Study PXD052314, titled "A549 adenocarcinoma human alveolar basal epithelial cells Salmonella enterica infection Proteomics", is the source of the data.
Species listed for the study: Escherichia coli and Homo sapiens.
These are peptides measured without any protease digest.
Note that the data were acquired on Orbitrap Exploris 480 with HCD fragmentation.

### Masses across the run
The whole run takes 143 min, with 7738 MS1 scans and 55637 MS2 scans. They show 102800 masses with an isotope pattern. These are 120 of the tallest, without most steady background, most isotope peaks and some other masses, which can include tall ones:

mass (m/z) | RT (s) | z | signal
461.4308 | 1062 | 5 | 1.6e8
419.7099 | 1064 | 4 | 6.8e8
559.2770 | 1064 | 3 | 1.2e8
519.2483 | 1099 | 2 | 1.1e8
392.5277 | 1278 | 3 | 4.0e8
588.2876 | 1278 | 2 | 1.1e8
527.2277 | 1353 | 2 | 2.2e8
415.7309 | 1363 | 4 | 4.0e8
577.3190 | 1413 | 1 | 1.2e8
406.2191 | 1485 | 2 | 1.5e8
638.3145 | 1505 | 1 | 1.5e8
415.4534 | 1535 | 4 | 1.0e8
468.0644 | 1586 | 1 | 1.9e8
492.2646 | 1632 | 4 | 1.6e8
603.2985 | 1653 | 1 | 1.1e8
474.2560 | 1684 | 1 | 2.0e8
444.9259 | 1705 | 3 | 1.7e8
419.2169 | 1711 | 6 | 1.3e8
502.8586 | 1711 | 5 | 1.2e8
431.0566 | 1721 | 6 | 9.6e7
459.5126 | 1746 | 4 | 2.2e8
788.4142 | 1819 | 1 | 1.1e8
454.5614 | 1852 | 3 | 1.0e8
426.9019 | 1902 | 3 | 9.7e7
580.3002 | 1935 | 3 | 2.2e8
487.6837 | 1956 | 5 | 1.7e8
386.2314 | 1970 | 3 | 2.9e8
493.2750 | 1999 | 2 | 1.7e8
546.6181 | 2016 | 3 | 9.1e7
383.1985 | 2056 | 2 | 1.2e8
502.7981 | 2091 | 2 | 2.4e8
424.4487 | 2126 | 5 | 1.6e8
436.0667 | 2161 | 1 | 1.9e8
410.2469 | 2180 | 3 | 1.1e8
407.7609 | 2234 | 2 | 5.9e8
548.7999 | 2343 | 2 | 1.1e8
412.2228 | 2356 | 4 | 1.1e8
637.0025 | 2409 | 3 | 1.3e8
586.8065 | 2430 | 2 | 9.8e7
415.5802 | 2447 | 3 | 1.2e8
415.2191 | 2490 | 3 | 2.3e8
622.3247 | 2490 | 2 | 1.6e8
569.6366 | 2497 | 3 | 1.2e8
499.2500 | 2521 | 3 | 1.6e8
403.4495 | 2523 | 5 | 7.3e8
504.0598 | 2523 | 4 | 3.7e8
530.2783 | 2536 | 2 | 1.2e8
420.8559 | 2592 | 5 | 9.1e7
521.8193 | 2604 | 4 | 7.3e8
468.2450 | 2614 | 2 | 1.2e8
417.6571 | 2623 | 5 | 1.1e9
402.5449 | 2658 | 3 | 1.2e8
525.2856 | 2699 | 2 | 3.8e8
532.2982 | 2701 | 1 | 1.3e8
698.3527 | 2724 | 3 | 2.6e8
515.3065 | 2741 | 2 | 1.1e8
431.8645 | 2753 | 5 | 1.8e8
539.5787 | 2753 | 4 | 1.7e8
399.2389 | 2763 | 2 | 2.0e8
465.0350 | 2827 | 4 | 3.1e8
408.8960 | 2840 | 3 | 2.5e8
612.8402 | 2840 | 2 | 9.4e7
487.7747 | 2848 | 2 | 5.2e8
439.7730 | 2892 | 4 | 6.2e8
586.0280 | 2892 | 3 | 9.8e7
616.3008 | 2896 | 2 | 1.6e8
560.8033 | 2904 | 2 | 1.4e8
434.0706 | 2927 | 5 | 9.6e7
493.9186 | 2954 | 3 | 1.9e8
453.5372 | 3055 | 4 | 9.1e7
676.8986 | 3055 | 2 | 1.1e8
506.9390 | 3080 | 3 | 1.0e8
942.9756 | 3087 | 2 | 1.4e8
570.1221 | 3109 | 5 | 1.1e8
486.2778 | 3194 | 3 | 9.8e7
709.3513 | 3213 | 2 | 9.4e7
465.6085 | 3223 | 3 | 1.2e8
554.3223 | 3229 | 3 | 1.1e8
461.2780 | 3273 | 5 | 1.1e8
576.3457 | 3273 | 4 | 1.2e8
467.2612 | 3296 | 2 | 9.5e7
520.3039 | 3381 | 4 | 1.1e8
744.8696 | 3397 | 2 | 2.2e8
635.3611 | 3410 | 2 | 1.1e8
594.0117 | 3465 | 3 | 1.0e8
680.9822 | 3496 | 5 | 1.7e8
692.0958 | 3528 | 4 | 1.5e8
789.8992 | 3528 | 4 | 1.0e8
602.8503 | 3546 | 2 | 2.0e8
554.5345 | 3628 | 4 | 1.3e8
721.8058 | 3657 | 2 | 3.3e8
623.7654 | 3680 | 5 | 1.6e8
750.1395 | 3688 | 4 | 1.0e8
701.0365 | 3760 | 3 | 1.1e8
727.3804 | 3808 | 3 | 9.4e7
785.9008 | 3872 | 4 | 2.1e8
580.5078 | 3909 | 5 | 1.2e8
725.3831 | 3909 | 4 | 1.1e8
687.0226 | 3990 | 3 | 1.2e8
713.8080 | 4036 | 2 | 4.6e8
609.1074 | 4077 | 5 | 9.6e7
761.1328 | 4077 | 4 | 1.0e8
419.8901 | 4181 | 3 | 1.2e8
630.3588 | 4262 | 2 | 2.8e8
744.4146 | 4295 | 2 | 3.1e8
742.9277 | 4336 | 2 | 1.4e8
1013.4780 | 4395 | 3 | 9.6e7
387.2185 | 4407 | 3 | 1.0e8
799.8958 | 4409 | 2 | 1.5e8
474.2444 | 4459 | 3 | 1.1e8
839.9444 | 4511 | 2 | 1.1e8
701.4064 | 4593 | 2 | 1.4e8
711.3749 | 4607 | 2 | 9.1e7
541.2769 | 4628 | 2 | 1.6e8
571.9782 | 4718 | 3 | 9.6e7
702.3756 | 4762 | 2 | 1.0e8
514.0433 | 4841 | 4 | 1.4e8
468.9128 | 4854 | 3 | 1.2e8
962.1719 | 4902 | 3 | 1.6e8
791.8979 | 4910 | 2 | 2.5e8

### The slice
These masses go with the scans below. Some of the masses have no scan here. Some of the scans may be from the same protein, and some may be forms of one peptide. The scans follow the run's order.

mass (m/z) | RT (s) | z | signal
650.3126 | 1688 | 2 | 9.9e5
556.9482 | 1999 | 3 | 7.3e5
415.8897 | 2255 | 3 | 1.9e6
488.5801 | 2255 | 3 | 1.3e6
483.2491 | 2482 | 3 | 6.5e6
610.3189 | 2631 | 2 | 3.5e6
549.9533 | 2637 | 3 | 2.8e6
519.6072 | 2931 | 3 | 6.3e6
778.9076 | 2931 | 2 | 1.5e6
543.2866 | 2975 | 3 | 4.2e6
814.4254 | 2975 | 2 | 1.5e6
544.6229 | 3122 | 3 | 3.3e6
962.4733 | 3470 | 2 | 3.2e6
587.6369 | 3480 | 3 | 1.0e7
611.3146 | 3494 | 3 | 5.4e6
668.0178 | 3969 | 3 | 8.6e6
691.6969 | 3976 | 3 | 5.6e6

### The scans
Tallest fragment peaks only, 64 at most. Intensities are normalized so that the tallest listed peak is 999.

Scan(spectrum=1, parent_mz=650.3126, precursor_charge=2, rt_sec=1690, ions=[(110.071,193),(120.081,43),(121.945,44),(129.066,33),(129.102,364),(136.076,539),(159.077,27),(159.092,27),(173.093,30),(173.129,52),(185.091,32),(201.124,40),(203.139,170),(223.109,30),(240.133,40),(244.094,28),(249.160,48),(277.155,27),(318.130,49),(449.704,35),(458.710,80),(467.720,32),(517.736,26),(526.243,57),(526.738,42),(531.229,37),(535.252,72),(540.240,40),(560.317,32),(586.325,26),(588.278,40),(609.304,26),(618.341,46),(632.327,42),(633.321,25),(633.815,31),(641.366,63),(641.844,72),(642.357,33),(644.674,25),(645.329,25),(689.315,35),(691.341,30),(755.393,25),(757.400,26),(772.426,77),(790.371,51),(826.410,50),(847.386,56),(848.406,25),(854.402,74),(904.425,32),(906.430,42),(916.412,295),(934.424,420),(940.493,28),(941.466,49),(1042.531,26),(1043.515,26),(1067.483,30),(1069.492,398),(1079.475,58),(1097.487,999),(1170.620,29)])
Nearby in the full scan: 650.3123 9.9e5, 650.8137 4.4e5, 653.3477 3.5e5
Proposed sequence: GADSRTTTGSYIA
Estimated confidence: 99%
Ions assigned: 1097.49 is b11+, 136.08 is Imm-Y, 934.42 is b10+, 1069.49 is a11+, 916.41 is b10-H2O+, 203.14 is y2+, 458.71 is b10-H2O++, 1079.48 is b11-H2O+, 847.39 is b9+, 790.37 is b8+, 249.16 is YI-CO internal, 906.43 is a10+, 588.28 is b6+, 540.24 is b11-H2O++, 689.32 is b7+, 129.07 is b2+, 467.72 is b10++, 244.09 is b3+, 277.16 is YI internal, 159.08 is TG internal

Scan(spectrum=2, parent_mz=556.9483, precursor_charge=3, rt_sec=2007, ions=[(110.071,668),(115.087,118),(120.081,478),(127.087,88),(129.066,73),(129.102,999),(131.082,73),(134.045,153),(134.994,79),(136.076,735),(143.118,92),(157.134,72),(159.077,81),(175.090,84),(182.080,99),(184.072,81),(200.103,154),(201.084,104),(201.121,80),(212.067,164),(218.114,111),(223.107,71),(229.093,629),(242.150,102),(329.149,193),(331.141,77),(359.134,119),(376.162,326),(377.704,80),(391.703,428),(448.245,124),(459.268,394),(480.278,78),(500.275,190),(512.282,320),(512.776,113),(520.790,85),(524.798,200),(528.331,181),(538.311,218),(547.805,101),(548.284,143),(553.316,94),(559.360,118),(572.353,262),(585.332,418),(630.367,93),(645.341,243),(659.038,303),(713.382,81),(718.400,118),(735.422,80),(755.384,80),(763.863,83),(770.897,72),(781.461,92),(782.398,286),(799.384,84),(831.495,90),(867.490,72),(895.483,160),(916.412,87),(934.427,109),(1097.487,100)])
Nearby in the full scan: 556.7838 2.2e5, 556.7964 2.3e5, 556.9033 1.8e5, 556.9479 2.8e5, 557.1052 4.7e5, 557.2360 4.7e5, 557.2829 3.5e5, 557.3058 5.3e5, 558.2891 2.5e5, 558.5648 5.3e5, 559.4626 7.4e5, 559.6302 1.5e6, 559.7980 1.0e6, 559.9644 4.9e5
Against scan 1, this peptide measures about 369.21 Da heavier. The peaks in common include scan 1's b2+, b10+ and b11+. Moved by the same mass: that scan's y2+ to 572.35 (y5+ here).
Proposed sequence: GADSRTTTGSYIANRV
Estimated confidence: 90%
Ions assigned: 136.08 is Imm-Y, 459.27 is y4+, 572.35 is y5+, 718.40 is y6-NH3+, 934.43 is b10+, 1097.49 is b11+, 916.41 is b10-H2O+, 713.38 is y13++, 735.42 is y6+, 129.07 is b2+, 770.90 is y14++

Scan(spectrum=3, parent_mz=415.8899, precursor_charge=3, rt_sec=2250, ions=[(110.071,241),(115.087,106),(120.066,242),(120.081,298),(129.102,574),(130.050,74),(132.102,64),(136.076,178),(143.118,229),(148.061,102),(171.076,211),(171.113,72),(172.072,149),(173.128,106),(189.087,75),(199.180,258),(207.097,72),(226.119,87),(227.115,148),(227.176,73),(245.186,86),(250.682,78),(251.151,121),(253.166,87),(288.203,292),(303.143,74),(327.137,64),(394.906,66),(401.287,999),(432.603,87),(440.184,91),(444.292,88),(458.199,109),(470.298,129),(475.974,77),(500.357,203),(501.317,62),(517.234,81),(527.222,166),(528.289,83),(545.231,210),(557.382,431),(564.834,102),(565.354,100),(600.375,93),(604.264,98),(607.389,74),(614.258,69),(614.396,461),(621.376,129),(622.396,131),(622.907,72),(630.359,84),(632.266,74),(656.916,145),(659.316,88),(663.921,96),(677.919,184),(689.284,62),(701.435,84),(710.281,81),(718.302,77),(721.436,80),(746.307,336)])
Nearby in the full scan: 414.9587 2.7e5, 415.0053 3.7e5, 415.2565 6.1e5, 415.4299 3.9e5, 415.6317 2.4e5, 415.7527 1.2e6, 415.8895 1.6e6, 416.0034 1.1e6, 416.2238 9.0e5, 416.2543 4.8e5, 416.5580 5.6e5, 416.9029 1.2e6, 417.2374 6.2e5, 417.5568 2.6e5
Proposed sequence: ERDGSSGGVIRL
Estimated confidence: 99%
Ions assigned: 401.29 is y3+, 614.40 is y6+, 557.38 is y5+, 746.31 is b8+, 288.20 is y2+, 545.23 is b5+, 500.36 is y4+, 527.22 is b5-H2O+, 458.20 is b4+, 440.18 is b4-H2O+, 701.44 is y7+, 517.23 is a5+, 250.68 is y4++, 632.27 is b6+, 614.26 is b6-H2O+, 132.10 is y1+, 689.28 is b7+

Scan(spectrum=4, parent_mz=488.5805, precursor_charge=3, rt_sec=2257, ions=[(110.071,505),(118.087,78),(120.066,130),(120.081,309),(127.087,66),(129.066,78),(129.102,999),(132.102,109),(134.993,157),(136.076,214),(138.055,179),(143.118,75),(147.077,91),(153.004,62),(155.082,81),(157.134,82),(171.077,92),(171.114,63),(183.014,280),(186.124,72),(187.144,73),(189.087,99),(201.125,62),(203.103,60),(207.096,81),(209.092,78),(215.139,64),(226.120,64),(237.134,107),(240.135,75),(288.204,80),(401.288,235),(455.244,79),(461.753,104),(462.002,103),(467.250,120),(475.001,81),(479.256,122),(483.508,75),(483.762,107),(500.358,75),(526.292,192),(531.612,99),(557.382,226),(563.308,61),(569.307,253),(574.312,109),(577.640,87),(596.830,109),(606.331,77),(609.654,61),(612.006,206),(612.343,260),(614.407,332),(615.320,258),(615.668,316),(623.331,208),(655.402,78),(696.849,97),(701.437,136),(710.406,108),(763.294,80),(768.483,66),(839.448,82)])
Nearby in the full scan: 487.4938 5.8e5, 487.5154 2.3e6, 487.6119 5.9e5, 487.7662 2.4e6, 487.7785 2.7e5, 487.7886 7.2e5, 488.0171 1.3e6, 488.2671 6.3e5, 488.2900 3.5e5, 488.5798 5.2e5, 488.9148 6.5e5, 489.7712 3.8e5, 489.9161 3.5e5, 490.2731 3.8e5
Compared with scan 3, this peptide measures about 218.07 Da heavier. Shared peaks include scan 3's y1+, y2+, y3+, y4+, y5+, y6+ and y7+.
Proposed sequence: AM(+15.99)ERDGSSGGVIRL
Estimated confidence: 99%
Ions assigned: 614.41 is y6+, 401.29 is y3+, 557.38 is y5+, 623.33 is y12++, 701.44 is y7+, 467.25 is precursor-CH4SO+++, 132.10 is y1+, 696.85 is y13++, 155.08 is b2-CH4SO+, 288.20 is y2+, 500.36 is y4+

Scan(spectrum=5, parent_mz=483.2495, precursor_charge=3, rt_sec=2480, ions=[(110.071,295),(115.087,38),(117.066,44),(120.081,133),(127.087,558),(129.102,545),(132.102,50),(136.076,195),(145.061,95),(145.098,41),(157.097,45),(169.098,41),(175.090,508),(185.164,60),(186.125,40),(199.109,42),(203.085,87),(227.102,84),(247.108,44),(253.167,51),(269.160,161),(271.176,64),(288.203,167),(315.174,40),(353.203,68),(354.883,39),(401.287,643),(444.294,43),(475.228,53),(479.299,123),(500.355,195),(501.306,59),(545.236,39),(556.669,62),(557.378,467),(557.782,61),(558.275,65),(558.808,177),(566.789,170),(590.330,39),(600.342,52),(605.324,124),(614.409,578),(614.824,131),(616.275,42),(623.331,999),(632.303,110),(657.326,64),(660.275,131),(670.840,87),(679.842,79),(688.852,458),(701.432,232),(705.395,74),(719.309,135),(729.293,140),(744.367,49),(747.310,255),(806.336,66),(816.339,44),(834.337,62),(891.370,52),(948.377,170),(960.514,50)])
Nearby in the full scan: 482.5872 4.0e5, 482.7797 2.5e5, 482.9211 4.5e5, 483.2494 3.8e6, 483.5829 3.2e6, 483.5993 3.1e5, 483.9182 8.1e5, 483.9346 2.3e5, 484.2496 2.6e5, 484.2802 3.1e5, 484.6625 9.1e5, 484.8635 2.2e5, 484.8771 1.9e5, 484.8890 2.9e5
Compared with scan 4, this peptide measures about 15.99 Da lighter. The peaks in common include scan 4's y1+, y2+, y3+, y4+, y5+, y7+ and y12++. Shifted by that mass, divided by the ion's charge: that scan's y13++ to 688.85.
Proposed sequence: AMERDGSSGGVIRL
Estimated confidence: 99%
Ions assigned: 623.33 is y12++, 401.29 is y3+, 129.10 is GV-CO internal, 175.09 is a2+, 557.38 is y5+, 688.85 is y13++, 747.31 is b7+, 701.43 is y7+, 500.36 is y4+, 558.81 is y11++, 948.38 is b10+, 288.20 is y2+, 729.29 is b7-H2O+, 614.82 is y12-NH3++, 660.28 is b6+, 145.06 is GS internal, 203.09 is b2+, 679.84 is y13-H2O++, 271.18 is y2-NH3+, 834.34 is b8+, 891.37 is b9+, 132.10 is y1+, 960.51 is y10+, 157.10 is GV internal, 816.34 is b8-H2O+, 117.07 is GS-CO internal

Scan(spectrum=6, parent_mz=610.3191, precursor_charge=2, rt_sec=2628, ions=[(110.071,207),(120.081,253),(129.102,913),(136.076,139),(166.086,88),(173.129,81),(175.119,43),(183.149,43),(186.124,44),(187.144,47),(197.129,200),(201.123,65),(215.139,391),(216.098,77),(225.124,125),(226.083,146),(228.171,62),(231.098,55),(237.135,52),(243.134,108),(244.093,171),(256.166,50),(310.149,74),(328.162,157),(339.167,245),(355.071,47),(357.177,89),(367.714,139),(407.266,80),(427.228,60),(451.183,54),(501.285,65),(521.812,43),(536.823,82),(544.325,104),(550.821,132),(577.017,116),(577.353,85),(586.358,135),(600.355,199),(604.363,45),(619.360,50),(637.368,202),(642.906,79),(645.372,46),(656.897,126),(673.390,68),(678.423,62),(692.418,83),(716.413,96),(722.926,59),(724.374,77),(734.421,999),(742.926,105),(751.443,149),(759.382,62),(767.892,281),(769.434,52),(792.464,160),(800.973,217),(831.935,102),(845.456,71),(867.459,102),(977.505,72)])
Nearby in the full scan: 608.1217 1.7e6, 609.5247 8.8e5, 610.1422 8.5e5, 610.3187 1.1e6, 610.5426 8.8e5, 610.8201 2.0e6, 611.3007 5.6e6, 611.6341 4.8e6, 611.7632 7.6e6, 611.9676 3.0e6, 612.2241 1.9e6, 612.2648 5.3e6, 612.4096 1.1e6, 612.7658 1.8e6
Proposed sequence: ELNEPPLVHTA
Estimated confidence: 99%
Ions assigned: 734.42 is y7+, 215.14 is a2+, 339.17 is b3-H2O+, 110.07 is Imm-H, 637.37 is y6+, 328.16 is y3+, 367.71 is y7++, 225.12 is b2-H2O+, 243.13 is b2+, 544.33 is PPLVH internal, 716.41 is y7-H2O+, 357.18 is b3+, 407.27 is PPLV internal, 310.15 is y3-H2O+, 977.51 is y9+, 845.46 is y8-H2O+, 427.23 is y4+, 619.36 is y6-H2O+, 645.37 is PPLVHT internal

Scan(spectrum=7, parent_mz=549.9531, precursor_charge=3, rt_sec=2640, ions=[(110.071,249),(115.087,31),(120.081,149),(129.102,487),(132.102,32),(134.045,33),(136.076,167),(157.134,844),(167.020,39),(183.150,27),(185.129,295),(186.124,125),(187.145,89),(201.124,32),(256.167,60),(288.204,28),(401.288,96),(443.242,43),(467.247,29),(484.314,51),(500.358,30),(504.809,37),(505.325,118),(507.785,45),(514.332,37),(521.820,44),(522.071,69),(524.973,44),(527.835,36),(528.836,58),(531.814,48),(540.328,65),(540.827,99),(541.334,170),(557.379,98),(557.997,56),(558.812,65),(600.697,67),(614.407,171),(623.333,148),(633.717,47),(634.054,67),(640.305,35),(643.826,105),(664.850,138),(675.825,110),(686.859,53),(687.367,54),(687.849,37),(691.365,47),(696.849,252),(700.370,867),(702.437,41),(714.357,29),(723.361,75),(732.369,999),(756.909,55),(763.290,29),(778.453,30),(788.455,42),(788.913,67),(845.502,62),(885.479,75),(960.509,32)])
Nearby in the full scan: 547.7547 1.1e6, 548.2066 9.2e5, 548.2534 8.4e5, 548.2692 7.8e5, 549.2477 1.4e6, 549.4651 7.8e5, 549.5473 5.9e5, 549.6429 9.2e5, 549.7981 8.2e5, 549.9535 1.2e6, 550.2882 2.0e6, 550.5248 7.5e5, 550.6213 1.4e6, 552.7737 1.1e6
Against scan 4, this peptide measures about 184.12 Da heavier. The peaks in common include scan 4's y1+, y2+, y3+, y4+, y5+, y6+, y12++ and y13++.
Proposed sequence: ALAM(+15.99)ERDGSSGGVIRL
Estimated confidence: 99%
Ions assigned: 732.37 is y14++, 700.37 is y14-CH4SO++, 157.13 is a2+, 185.13 is b2+, 696.85 is y13++, 614.41 is y6+, 623.33 is y12++, 664.85 is y13-CH4SO++, 557.38 is y5+, 401.29 is y3+, 723.36 is y14-H2O++, 788.91 is y15++, 558.81 is y11++, 256.17 is b3+, 756.91 is y15-CH4SO++, 687.85 is y13-H2O++, 960.51 is y10+, 132.10 is y1+, 500.36 is y4+, 288.20 is y2+

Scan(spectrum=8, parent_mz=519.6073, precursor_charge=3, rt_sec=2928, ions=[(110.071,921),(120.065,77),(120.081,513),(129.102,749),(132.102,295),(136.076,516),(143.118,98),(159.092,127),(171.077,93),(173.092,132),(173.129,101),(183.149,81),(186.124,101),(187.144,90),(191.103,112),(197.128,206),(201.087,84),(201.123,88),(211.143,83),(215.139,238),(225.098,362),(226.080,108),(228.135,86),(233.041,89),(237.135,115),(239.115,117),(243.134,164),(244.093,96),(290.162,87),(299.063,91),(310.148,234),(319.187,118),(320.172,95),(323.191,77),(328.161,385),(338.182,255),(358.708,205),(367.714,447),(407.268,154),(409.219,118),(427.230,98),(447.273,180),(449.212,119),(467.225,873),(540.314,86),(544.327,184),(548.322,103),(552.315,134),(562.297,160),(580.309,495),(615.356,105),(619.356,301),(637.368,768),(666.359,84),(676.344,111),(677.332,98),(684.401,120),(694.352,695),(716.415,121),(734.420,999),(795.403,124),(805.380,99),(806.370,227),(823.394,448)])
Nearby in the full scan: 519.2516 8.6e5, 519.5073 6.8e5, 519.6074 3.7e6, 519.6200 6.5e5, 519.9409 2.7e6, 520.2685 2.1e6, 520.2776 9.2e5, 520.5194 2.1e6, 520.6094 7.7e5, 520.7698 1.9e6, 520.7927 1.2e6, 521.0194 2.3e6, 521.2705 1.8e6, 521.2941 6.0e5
Against scan 6, the neutral mass is about 337.18 Da heavier. Recurring here: that scan's y3+, y4+, y6+, y7+ and y7++. Shifted by that mass: that scan's b2+ to 580.31 (b5+ here), b3+ to 694.35 (b6+ here).
Proposed sequence: HSIELNEPPLVHTA
Estimated confidence: 99%
Ions assigned: 734.42 is y7+, 110.07 is Imm-H, 467.23 is b4+, 637.37 is y6+, 694.35 is b6+, 580.31 is b5+, 823.39 is b7+, 367.71 is y7++, 328.16 is y3+, 225.10 is b2+, 619.36 is y6-H2O+, 338.18 is b3+, 215.14 is IE-CO internal, 310.15 is y3-H2O+, 806.37 is b7-NH3+, 358.71 is y7-H2O++, 544.33 is PPLVH internal, 447.27 is PLVH internal, 243.13 is IE internal, 562.30 is b5-H2O+, 407.27 is PPLV internal, 552.32 is a5+, 173.09 is y2-H2O+, 795.40 is a7+, 716.42 is y7-H2O+, 449.21 is b4-H2O+, 319.19 is y6++, 409.22 is y4-H2O+, 239.12 is HT internal, 237.14 is VH internal, 191.10 is y2+, 676.34 is b6-H2O+, 226.08 is NE-H2O internal, 548.32 is PLVHT internal, 173.13 is SI-CO internal, 805.38 is b7-H2O+, 677.33 is b6-NH3+, 427.23 is y4+, 244.09 is NE internal, 320.17 is b3-H2O+, 201.12 is SI internal, 228.14 is LN internal, 540.31 is y5+, 666.36 is a6+, 211.14 is PL internal, 183.15 is PL-CO internal

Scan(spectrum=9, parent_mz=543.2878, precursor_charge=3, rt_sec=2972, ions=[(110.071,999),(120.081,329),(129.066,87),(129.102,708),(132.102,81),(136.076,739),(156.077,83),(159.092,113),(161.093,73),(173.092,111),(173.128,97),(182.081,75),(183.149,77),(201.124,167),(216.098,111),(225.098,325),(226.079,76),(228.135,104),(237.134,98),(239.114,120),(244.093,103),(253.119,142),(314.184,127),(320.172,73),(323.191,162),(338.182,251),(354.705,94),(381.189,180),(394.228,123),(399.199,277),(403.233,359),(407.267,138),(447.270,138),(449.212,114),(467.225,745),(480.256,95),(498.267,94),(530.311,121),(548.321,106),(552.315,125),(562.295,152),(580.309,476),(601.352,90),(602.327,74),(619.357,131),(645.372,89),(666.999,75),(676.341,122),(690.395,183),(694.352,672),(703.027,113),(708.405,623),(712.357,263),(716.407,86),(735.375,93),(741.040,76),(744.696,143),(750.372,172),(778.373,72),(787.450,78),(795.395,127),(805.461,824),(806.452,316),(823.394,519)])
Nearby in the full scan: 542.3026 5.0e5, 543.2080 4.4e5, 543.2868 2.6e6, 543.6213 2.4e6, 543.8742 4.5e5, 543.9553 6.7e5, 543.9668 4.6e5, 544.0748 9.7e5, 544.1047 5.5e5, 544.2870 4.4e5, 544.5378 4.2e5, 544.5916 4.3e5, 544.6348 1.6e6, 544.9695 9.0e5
Compared with scan 8, the neutral mass is about 71.04 Da heavier. The peaks in common include scan 8's b2+, b3+, b4+, b5+, b6+ and b7+. Moved by the same mass, divided by the ion's charge: that scan's y3+ to 399.20 (y4+ here), y4+ to 498.27 (y5+ here), y6+ to 708.41 (y7+ here), y6++ to 354.71 (y7++ here), y7+ to 805.46 (y8+ here).
Proposed sequence: HSIELNEPPLVHTAA
Estimated confidence: 99%
Ions assigned: 110.07 is Imm-H, 805.46 is y8+, 467.23 is b4+, 694.35 is b6+, 708.41 is y7+, 823.39 is b7+, 580.31 is b5+, 403.23 is y8++, 225.10 is b2+, 399.20 is y4+, 338.18 is b3+, 690.40 is y7-H2O+, 381.19 is y4-H2O+, 201.12 is SI internal, 562.30 is b5-H2O+, 407.27 is PPLV internal, 447.27 is PLVH internal, 619.36 is PLVHTA internal, 795.40 is a7+, 552.32 is a5+, 394.23 is y8-H2O++, 676.34 is b6-H2O+, 239.11 is HT internal, 449.21 is b4-H2O+, 216.10 is NE-CO internal, 173.09 is TA internal, 548.32 is PLVHT internal, 228.14 is LN internal, 244.09 is NE internal, 237.13 is VH internal, 173.13 is SI-CO internal, 480.26 is y5-H2O+, 354.71 is y7++, 498.27 is y5+, 645.37 is PPLVHT internal, 787.45 is y8-H2O+, 320.17 is b3-H2O+, 161.09 is y2+

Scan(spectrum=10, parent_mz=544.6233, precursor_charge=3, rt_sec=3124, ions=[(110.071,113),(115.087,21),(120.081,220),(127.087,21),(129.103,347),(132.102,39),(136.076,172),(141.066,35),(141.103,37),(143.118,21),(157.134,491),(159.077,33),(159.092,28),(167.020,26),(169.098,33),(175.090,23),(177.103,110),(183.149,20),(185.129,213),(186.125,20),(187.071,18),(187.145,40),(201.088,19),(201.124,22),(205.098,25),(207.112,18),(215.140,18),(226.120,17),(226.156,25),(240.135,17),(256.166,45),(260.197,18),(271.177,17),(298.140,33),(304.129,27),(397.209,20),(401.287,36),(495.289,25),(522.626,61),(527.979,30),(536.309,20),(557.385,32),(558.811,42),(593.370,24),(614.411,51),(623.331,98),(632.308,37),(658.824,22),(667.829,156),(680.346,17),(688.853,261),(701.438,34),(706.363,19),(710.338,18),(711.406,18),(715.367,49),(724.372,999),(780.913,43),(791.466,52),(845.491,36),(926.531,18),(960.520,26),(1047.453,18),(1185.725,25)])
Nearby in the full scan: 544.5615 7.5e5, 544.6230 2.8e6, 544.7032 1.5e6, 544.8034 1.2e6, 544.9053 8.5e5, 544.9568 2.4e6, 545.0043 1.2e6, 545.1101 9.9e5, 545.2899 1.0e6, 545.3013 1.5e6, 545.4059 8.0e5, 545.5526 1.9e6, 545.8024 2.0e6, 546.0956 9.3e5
Against scan 7, the neutral mass is about 15.99 Da lighter. The peaks in common include that scan's b2+, b3+, y1+, y3+, y5+, y10+, y11++ and y12++. Moved by the same mass, divided by the ion's charge: that scan's y13++ to 688.85, y14++ to 724.37, y15++ to 780.91.
Proposed sequence: ALAMERDGSSGGVIRL
Estimated confidence: 99%
Ions assigned: 724.37 is y14++, 157.13 is a2+, 688.85 is y13++, 185.13 is b2+, 623.33 is y12++, 715.37 is y14-H2O++, 256.17 is b3+, 780.91 is y15++, 558.81 is y11++, 132.10 is y1+, 401.29 is y3+, 845.49 is y9+, 701.44 is y7+, 557.39 is y5+, 960.52 is y10+, 680.35 is y13-NH3++, 271.18 is y2-NH3+

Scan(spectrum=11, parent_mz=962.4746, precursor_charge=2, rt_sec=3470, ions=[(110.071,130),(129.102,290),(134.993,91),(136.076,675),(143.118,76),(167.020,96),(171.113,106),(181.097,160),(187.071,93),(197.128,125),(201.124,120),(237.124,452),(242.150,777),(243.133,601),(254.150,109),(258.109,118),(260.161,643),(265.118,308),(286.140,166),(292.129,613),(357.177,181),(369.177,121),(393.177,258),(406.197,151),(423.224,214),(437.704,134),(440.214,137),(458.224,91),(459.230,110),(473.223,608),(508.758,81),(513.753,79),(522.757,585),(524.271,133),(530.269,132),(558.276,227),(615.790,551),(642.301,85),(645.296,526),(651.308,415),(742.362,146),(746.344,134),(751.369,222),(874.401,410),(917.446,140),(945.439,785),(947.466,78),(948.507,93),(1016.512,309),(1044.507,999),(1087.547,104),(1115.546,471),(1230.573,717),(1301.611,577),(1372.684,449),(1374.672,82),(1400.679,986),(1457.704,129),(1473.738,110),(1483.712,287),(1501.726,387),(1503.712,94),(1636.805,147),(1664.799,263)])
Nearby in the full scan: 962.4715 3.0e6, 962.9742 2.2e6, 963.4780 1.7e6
Proposed sequence: RSGSAADTQAVADAVTYQL
Estimated confidence: 99%
Ions assigned: 1044.51 is b11+, 1400.68 is b15+, 945.44 is b10+, 242.15 is y2-H2O+, 1230.57 is b13+, 136.08 is Imm-Y, 260.16 is y2+, 292.13 is YQ internal, 473.22 is b10++, 243.13 is y2-NH3+, 522.76 is b11++, 1301.61 is b14+, 615.79 is b13++, 645.30 is b7+, 1115.55 is b12+, 237.12 is TY-CO internal, 1372.68 is a15+, 651.31 is b14++, 874.40 is b9+, 1501.73 is b16+, 1016.51 is a11+, 265.12 is TY internal, 1483.71 is b16-H2O+, 1664.80 is b17+, 393.18 is TYQ internal, 558.28 is b12++, 751.37 is b16++, 423.22 is y3+, 357.18 is AVAD internal, 286.14 is VAD internal, 406.20 is y3-NH3+, 742.36 is b16-H2O++, 917.45 is a10+, 437.70 is b9++, 746.34 is b8+, 524.27 is y4+, 530.27 is b6+, 201.12 is VT internal, 258.11 is AAD internal, 459.23 is b5+, 1473.74 is a16+, 171.11 is AV internal, 1087.55 is a12+, 187.07 is AD internal, 642.30 is b14-H2O++, 513.75 is b11-H2O++, 143.12 is AV-CO internal

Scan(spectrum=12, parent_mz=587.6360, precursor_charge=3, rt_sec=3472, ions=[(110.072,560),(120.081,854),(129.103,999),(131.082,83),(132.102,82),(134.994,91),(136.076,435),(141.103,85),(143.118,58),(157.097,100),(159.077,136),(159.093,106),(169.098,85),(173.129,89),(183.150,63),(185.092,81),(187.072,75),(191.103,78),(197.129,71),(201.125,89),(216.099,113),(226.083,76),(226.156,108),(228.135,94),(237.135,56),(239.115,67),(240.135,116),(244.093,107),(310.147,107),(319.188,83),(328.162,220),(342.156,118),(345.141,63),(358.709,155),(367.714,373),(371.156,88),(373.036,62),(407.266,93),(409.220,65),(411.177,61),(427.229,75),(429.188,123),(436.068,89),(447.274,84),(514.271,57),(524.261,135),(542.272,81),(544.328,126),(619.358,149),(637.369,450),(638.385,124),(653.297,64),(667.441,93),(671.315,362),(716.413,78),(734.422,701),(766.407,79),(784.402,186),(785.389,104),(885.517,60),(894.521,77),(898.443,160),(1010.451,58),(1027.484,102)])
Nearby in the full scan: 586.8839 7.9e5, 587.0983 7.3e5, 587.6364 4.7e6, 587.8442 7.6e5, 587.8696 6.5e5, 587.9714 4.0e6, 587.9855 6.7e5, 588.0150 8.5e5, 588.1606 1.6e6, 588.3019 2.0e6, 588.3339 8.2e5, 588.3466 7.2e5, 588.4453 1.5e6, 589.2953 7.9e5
Against scan 8, this peptide measures about 204.09 Da heavier. Shared peaks include scan 8's y2+, y3+, y4+, y6+, y6++, y7+ and y7++. Moved by the same mass: that scan's b2+ to 429.19 (b4+ here), b3+ to 542.27 (b5+ here), b4+ to 671.32 (b6+ here), b5+ to 784.40 (b7+ here), b6+ to 898.44 (b8+ here).
Proposed sequence: GFHSIELNEPPLVHTA
Estimated confidence: 99%
Ions assigned: 120.08 is Imm-F, 734.42 is y7+, 110.07 is Imm-H, 637.37 is y6+, 367.71 is y7++, 671.32 is b6+, 328.16 is y3+, 784.40 is b7+, 898.44 is b8+, 358.71 is y7-H2O++, 619.36 is y6-H2O+, 524.26 is b5-H2O+, 544.33 is PPLVH internal, 429.19 is b4+, 342.16 is b3+, 216.10 is NE-CO internal, 244.09 is NE internal, 310.15 is y3-H2O+, 1027.48 is b9+, 228.14 is LN internal, 407.27 is PPLV internal, 173.13 is SI-CO internal, 201.13 is SI internal, 447.27 is PLVH internal, 319.19 is y6++, 542.27 is b5+, 191.10 is y2+, 716.41 is y7-H2O+, 226.08 is NE-H2O internal, 427.23 is y4+, 239.12 is HT internal, 409.22 is y4-H2O+, 653.30 is b6-H2O+, 411.18 is b4-H2O+, 1010.45 is b9-NH3+, 237.14 is VH internal

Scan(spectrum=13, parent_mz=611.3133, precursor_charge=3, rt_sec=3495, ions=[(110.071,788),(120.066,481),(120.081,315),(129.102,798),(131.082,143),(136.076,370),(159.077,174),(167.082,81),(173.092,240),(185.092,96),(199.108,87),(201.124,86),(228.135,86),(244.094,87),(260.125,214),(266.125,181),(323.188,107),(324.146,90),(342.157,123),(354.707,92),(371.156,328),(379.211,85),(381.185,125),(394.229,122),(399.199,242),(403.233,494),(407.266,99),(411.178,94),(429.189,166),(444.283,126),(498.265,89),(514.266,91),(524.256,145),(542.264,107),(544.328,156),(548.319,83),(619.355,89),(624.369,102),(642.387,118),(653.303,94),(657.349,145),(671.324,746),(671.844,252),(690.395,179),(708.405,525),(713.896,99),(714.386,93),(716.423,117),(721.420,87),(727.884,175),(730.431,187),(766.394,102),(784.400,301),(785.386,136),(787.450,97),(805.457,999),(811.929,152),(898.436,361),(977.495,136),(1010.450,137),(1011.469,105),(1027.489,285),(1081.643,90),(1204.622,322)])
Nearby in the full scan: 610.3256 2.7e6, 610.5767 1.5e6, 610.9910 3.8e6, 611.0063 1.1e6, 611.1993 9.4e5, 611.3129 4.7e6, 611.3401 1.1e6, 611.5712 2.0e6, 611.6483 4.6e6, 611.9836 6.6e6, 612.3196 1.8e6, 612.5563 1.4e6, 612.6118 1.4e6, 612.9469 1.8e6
Against scan 12, this peptide measures about 71.03 Da heavier. Shared peaks include scan 12's b3+, b4+, b5+, b6+, b7+, b8+ and b9+. Shifted by that mass, divided by the ion's charge: that scan's y3+ to 399.20 (y4+ here), y4+ to 498.27 (y5+ here), y6+ to 708.41 (y7+ here), y6++ to 354.71 (y7++ here), y7+ to 805.46 (y8+ here).
Proposed sequence: GFHSIELNEPPLVHTAA
Estimated confidence: 99%
Ions assigned: 805.46 is y8+, 110.07 is Imm-H, 671.32 is b6+, 708.41 is y7+, 403.23 is y8++, 898.44 is b8+, 120.08 is Imm-F, 784.40 is b7+, 1027.49 is b9+, 399.20 is y4+, 173.09 is TA internal, 690.40 is y7-H2O+, 429.19 is b4+, 544.33 is PPLVH internal, 524.26 is b5-H2O+, 1010.45 is b9-NH3+, 381.19 is y4-H2O+, 342.16 is b3+, 394.23 is y8-H2O++, 542.26 is b5+, 766.39 is b7-H2O+, 407.27 is PPLV internal, 787.45 is y8-H2O+, 653.30 is b6-H2O+, 411.18 is b4-H2O+, 354.71 is y7++, 324.15 is b3-H2O+, 498.27 is y5+, 619.36 is PLVHTA internal, 244.09 is NE internal, 201.12 is SI internal, 228.14 is LN internal, 548.32 is PLVHT internal
Further peaks fit a co-eluting peptide: KLTTPTYGDLNHLVSAT/3 at m/z 610.99, with 120.07 is y1+, 444.28 is b4+, 642.39 is b6+, 977.50 is b9+, 1204.62 is b11+

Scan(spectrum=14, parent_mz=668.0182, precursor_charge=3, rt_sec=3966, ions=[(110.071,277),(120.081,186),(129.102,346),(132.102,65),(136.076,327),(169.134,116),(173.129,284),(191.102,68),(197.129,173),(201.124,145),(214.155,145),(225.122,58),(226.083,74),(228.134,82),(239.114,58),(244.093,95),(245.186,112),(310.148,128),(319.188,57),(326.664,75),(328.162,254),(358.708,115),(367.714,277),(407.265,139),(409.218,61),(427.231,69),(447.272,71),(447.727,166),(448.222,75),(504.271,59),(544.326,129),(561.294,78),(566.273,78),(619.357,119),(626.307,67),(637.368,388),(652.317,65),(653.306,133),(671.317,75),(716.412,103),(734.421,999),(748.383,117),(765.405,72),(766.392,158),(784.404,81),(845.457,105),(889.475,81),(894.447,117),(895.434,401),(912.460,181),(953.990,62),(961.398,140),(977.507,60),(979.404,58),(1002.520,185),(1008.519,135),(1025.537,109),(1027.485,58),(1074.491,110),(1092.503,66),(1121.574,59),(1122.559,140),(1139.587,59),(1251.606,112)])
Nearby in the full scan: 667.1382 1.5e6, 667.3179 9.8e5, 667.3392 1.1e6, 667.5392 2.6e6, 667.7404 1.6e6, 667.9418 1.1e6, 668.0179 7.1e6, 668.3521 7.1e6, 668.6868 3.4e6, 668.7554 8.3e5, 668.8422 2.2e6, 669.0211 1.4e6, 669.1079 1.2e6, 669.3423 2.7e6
Against scan 12, this peptide measures about 241.15 Da heavier. The peaks in common include scan 12's y2+, y3+, y4+, y6+, y6++, y7+ and y7++. Shifted by that mass: that scan's b6+ to 912.46 (b8+ here), b7+ to 1025.54 (b9+ here), b8+ to 1139.59 (b10+ here).
Proposed sequence: QLGFHSIELNEPPLVHTA
Estimated confidence: 90%
Ions assigned: 734.42 is y7+, 895.43 is b8-NH3+, 637.37 is y6+, 173.13 is SI-CO internal, 367.71 is y7++, 110.07 is Imm-H, 328.16 is y3+, 120.08 is Imm-F, 912.46 is b8+, 447.73 is b8-H2O++, 766.39 is b7-NH3+, 214.16 is a2+, 201.12 is SI internal, 1122.56 is b10-NH3+, 407.27 is PPLV internal, 1008.52 is b9-NH3+, 653.31 is b6-NH3+, 544.33 is PPLVH internal, 310.15 is y3-H2O+, 619.36 is y6-H2O+, 894.45 is b8-H2O+, 358.71 is y7-H2O++, 1251.61 is b11-NH3+, 1025.54 is b9+, 845.46 is y8-H2O+, 716.41 is y7-H2O+, 244.09 is NE internal, 228.13 is LN internal, 561.29 is b10-H2O++, 566.27 is b5-NH3+, 326.66 is b6-H2O++, 448.22 is b8-NH3++, 226.08 is NE-H2O internal, 765.41 is b7-H2O+, 447.27 is PLVH internal, 427.23 is y4+, 191.10 is y2+, 626.31 is b11-NH3++, 652.32 is b6-H2O+, 409.22 is y4-H2O+, 977.51 is y9+, 1121.57 is b10-H2O+, 504.27 is b9-H2O++, 1139.59 is b10+, 225.12 is b2-NH3+, 239.11 is HT internal, 319.19 is y6++

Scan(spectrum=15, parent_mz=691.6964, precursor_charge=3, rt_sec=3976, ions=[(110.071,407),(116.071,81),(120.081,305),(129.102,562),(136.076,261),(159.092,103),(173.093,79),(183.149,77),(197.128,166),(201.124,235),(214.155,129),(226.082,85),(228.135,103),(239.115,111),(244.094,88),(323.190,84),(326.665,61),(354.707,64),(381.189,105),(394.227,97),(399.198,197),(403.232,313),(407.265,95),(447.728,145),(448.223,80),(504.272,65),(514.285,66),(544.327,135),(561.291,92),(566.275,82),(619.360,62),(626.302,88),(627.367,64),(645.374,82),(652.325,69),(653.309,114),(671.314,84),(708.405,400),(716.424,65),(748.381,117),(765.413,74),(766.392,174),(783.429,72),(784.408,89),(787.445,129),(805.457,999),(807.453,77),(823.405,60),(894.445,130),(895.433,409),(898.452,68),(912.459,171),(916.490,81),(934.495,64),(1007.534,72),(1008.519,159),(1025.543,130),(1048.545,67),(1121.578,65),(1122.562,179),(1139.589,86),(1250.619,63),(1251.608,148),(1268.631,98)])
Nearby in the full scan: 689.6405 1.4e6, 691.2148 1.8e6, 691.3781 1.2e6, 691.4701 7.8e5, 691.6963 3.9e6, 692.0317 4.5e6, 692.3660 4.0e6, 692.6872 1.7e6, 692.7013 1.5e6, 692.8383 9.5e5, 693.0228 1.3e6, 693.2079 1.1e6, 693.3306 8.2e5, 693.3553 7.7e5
Against scan 14, the neutral mass is about 71.03 Da heavier. The peaks in common include that scan's b8+, b9+ and b10+. Moved by the same mass, divided by the ion's charge: scan 14's y3+ to 399.20 (y4+ here), y6+ to 708.41 (y7+ here), y6++ to 354.71 (y7++ here), y7+ to 805.46 (y8+ here), y7++ to 403.23 (y8++ here).
Proposed sequence: QLGFHSIELNEPPLVHTAA
Estimated confidence: 90%
Ions assigned: 805.46 is y8+, 895.43 is b8-NH3+, 110.07 is Imm-H, 708.41 is y7+, 403.23 is y8++, 120.08 is Imm-F, 201.12 is SI internal, 399.20 is y4+, 1122.56 is b10-NH3+, 766.39 is b7-NH3+, 912.46 is b8+, 1008.52 is b9-NH3+, 1251.61 is b11-NH3+, 447.73 is b8-H2O++, 544.33 is PPLVH internal, 894.45 is b8-H2O+, 1025.54 is b9+, 787.45 is y8-H2O+, 214.16 is a2+, 653.31 is b6-NH3+, 239.12 is HT internal, 381.19 is y4-H2O+, 228.14 is LN internal, 1268.63 is b11+, 394.23 is y8-H2O++, 407.27 is PPLV internal, 561.29 is b10-H2O++, 626.30 is b11-NH3++, 244.09 is NE internal, 1139.59 is b10+, 226.08 is NE-H2O internal, 645.37 is PPLVHT internal, 566.28 is b5-NH3+, 916.49 is y9-H2O+, 448.22 is b8-NH3++, 173.09 is TA internal, 765.41 is b7-H2O+, 1007.53 is b9-H2O+, 652.33 is b6-H2O+, 1048.55 is y10+, 1121.58 is b10-H2O+, 504.27 is b9-H2O++, 354.71 is y7++, 934.50 is y9+, 1250.62 is b11-H2O+, 619.36 is PLVHTA internal, 326.67 is b6-H2O++

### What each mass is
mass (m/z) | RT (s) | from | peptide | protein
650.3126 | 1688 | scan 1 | GADSRTTTGSYIA | PSMB6
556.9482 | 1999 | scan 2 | GADSRTTTGSYIANRV | PSMB6
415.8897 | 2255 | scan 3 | ERDGSSGGVIRL | PSMB6
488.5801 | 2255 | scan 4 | AM(+15.99)ERDGSSGGVIRL | PSMB6
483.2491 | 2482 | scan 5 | AMERDGSSGGVIRL | PSMB6
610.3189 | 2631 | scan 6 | ELNEPPLVHTA | PSMB6
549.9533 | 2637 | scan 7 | ALAM(+15.99)ERDGSSGGVIRL | PSMB6
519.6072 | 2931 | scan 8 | HSIELNEPPLVHTA | PSMB6
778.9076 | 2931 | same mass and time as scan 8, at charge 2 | HSIELNEPPLVHTA | PSMB6
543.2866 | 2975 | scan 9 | HSIELNEPPLVHTAA | PSMB6
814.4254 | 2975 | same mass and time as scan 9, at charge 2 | HSIELNEPPLVHTAA | PSMB6
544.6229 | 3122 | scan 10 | ALAMERDGSSGGVIRL | PSMB6
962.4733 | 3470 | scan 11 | RSGSAADTQAVADAVTYQL | PSMB6
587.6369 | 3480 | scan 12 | GFHSIELNEPPLVHTA | PSMB6
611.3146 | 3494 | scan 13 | GFHSIELNEPPLVHTAA | PSMB6
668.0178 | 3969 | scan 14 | QLGFHSIELNEPPLVHTA | PSMB6
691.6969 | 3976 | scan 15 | QLGFHSIELNEPPLVHTAA | PSMB6

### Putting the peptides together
- Scans 1, 2, 3, 4, 5, 6, 7, 8, 9, 10, 11, 12, 13, 14 and 15: 13 peptides of Proteasome subunit beta type-6 (PSMB6, P28072). These scans cover residues 49-64, 79-114 and 195-210 of its 239 residues.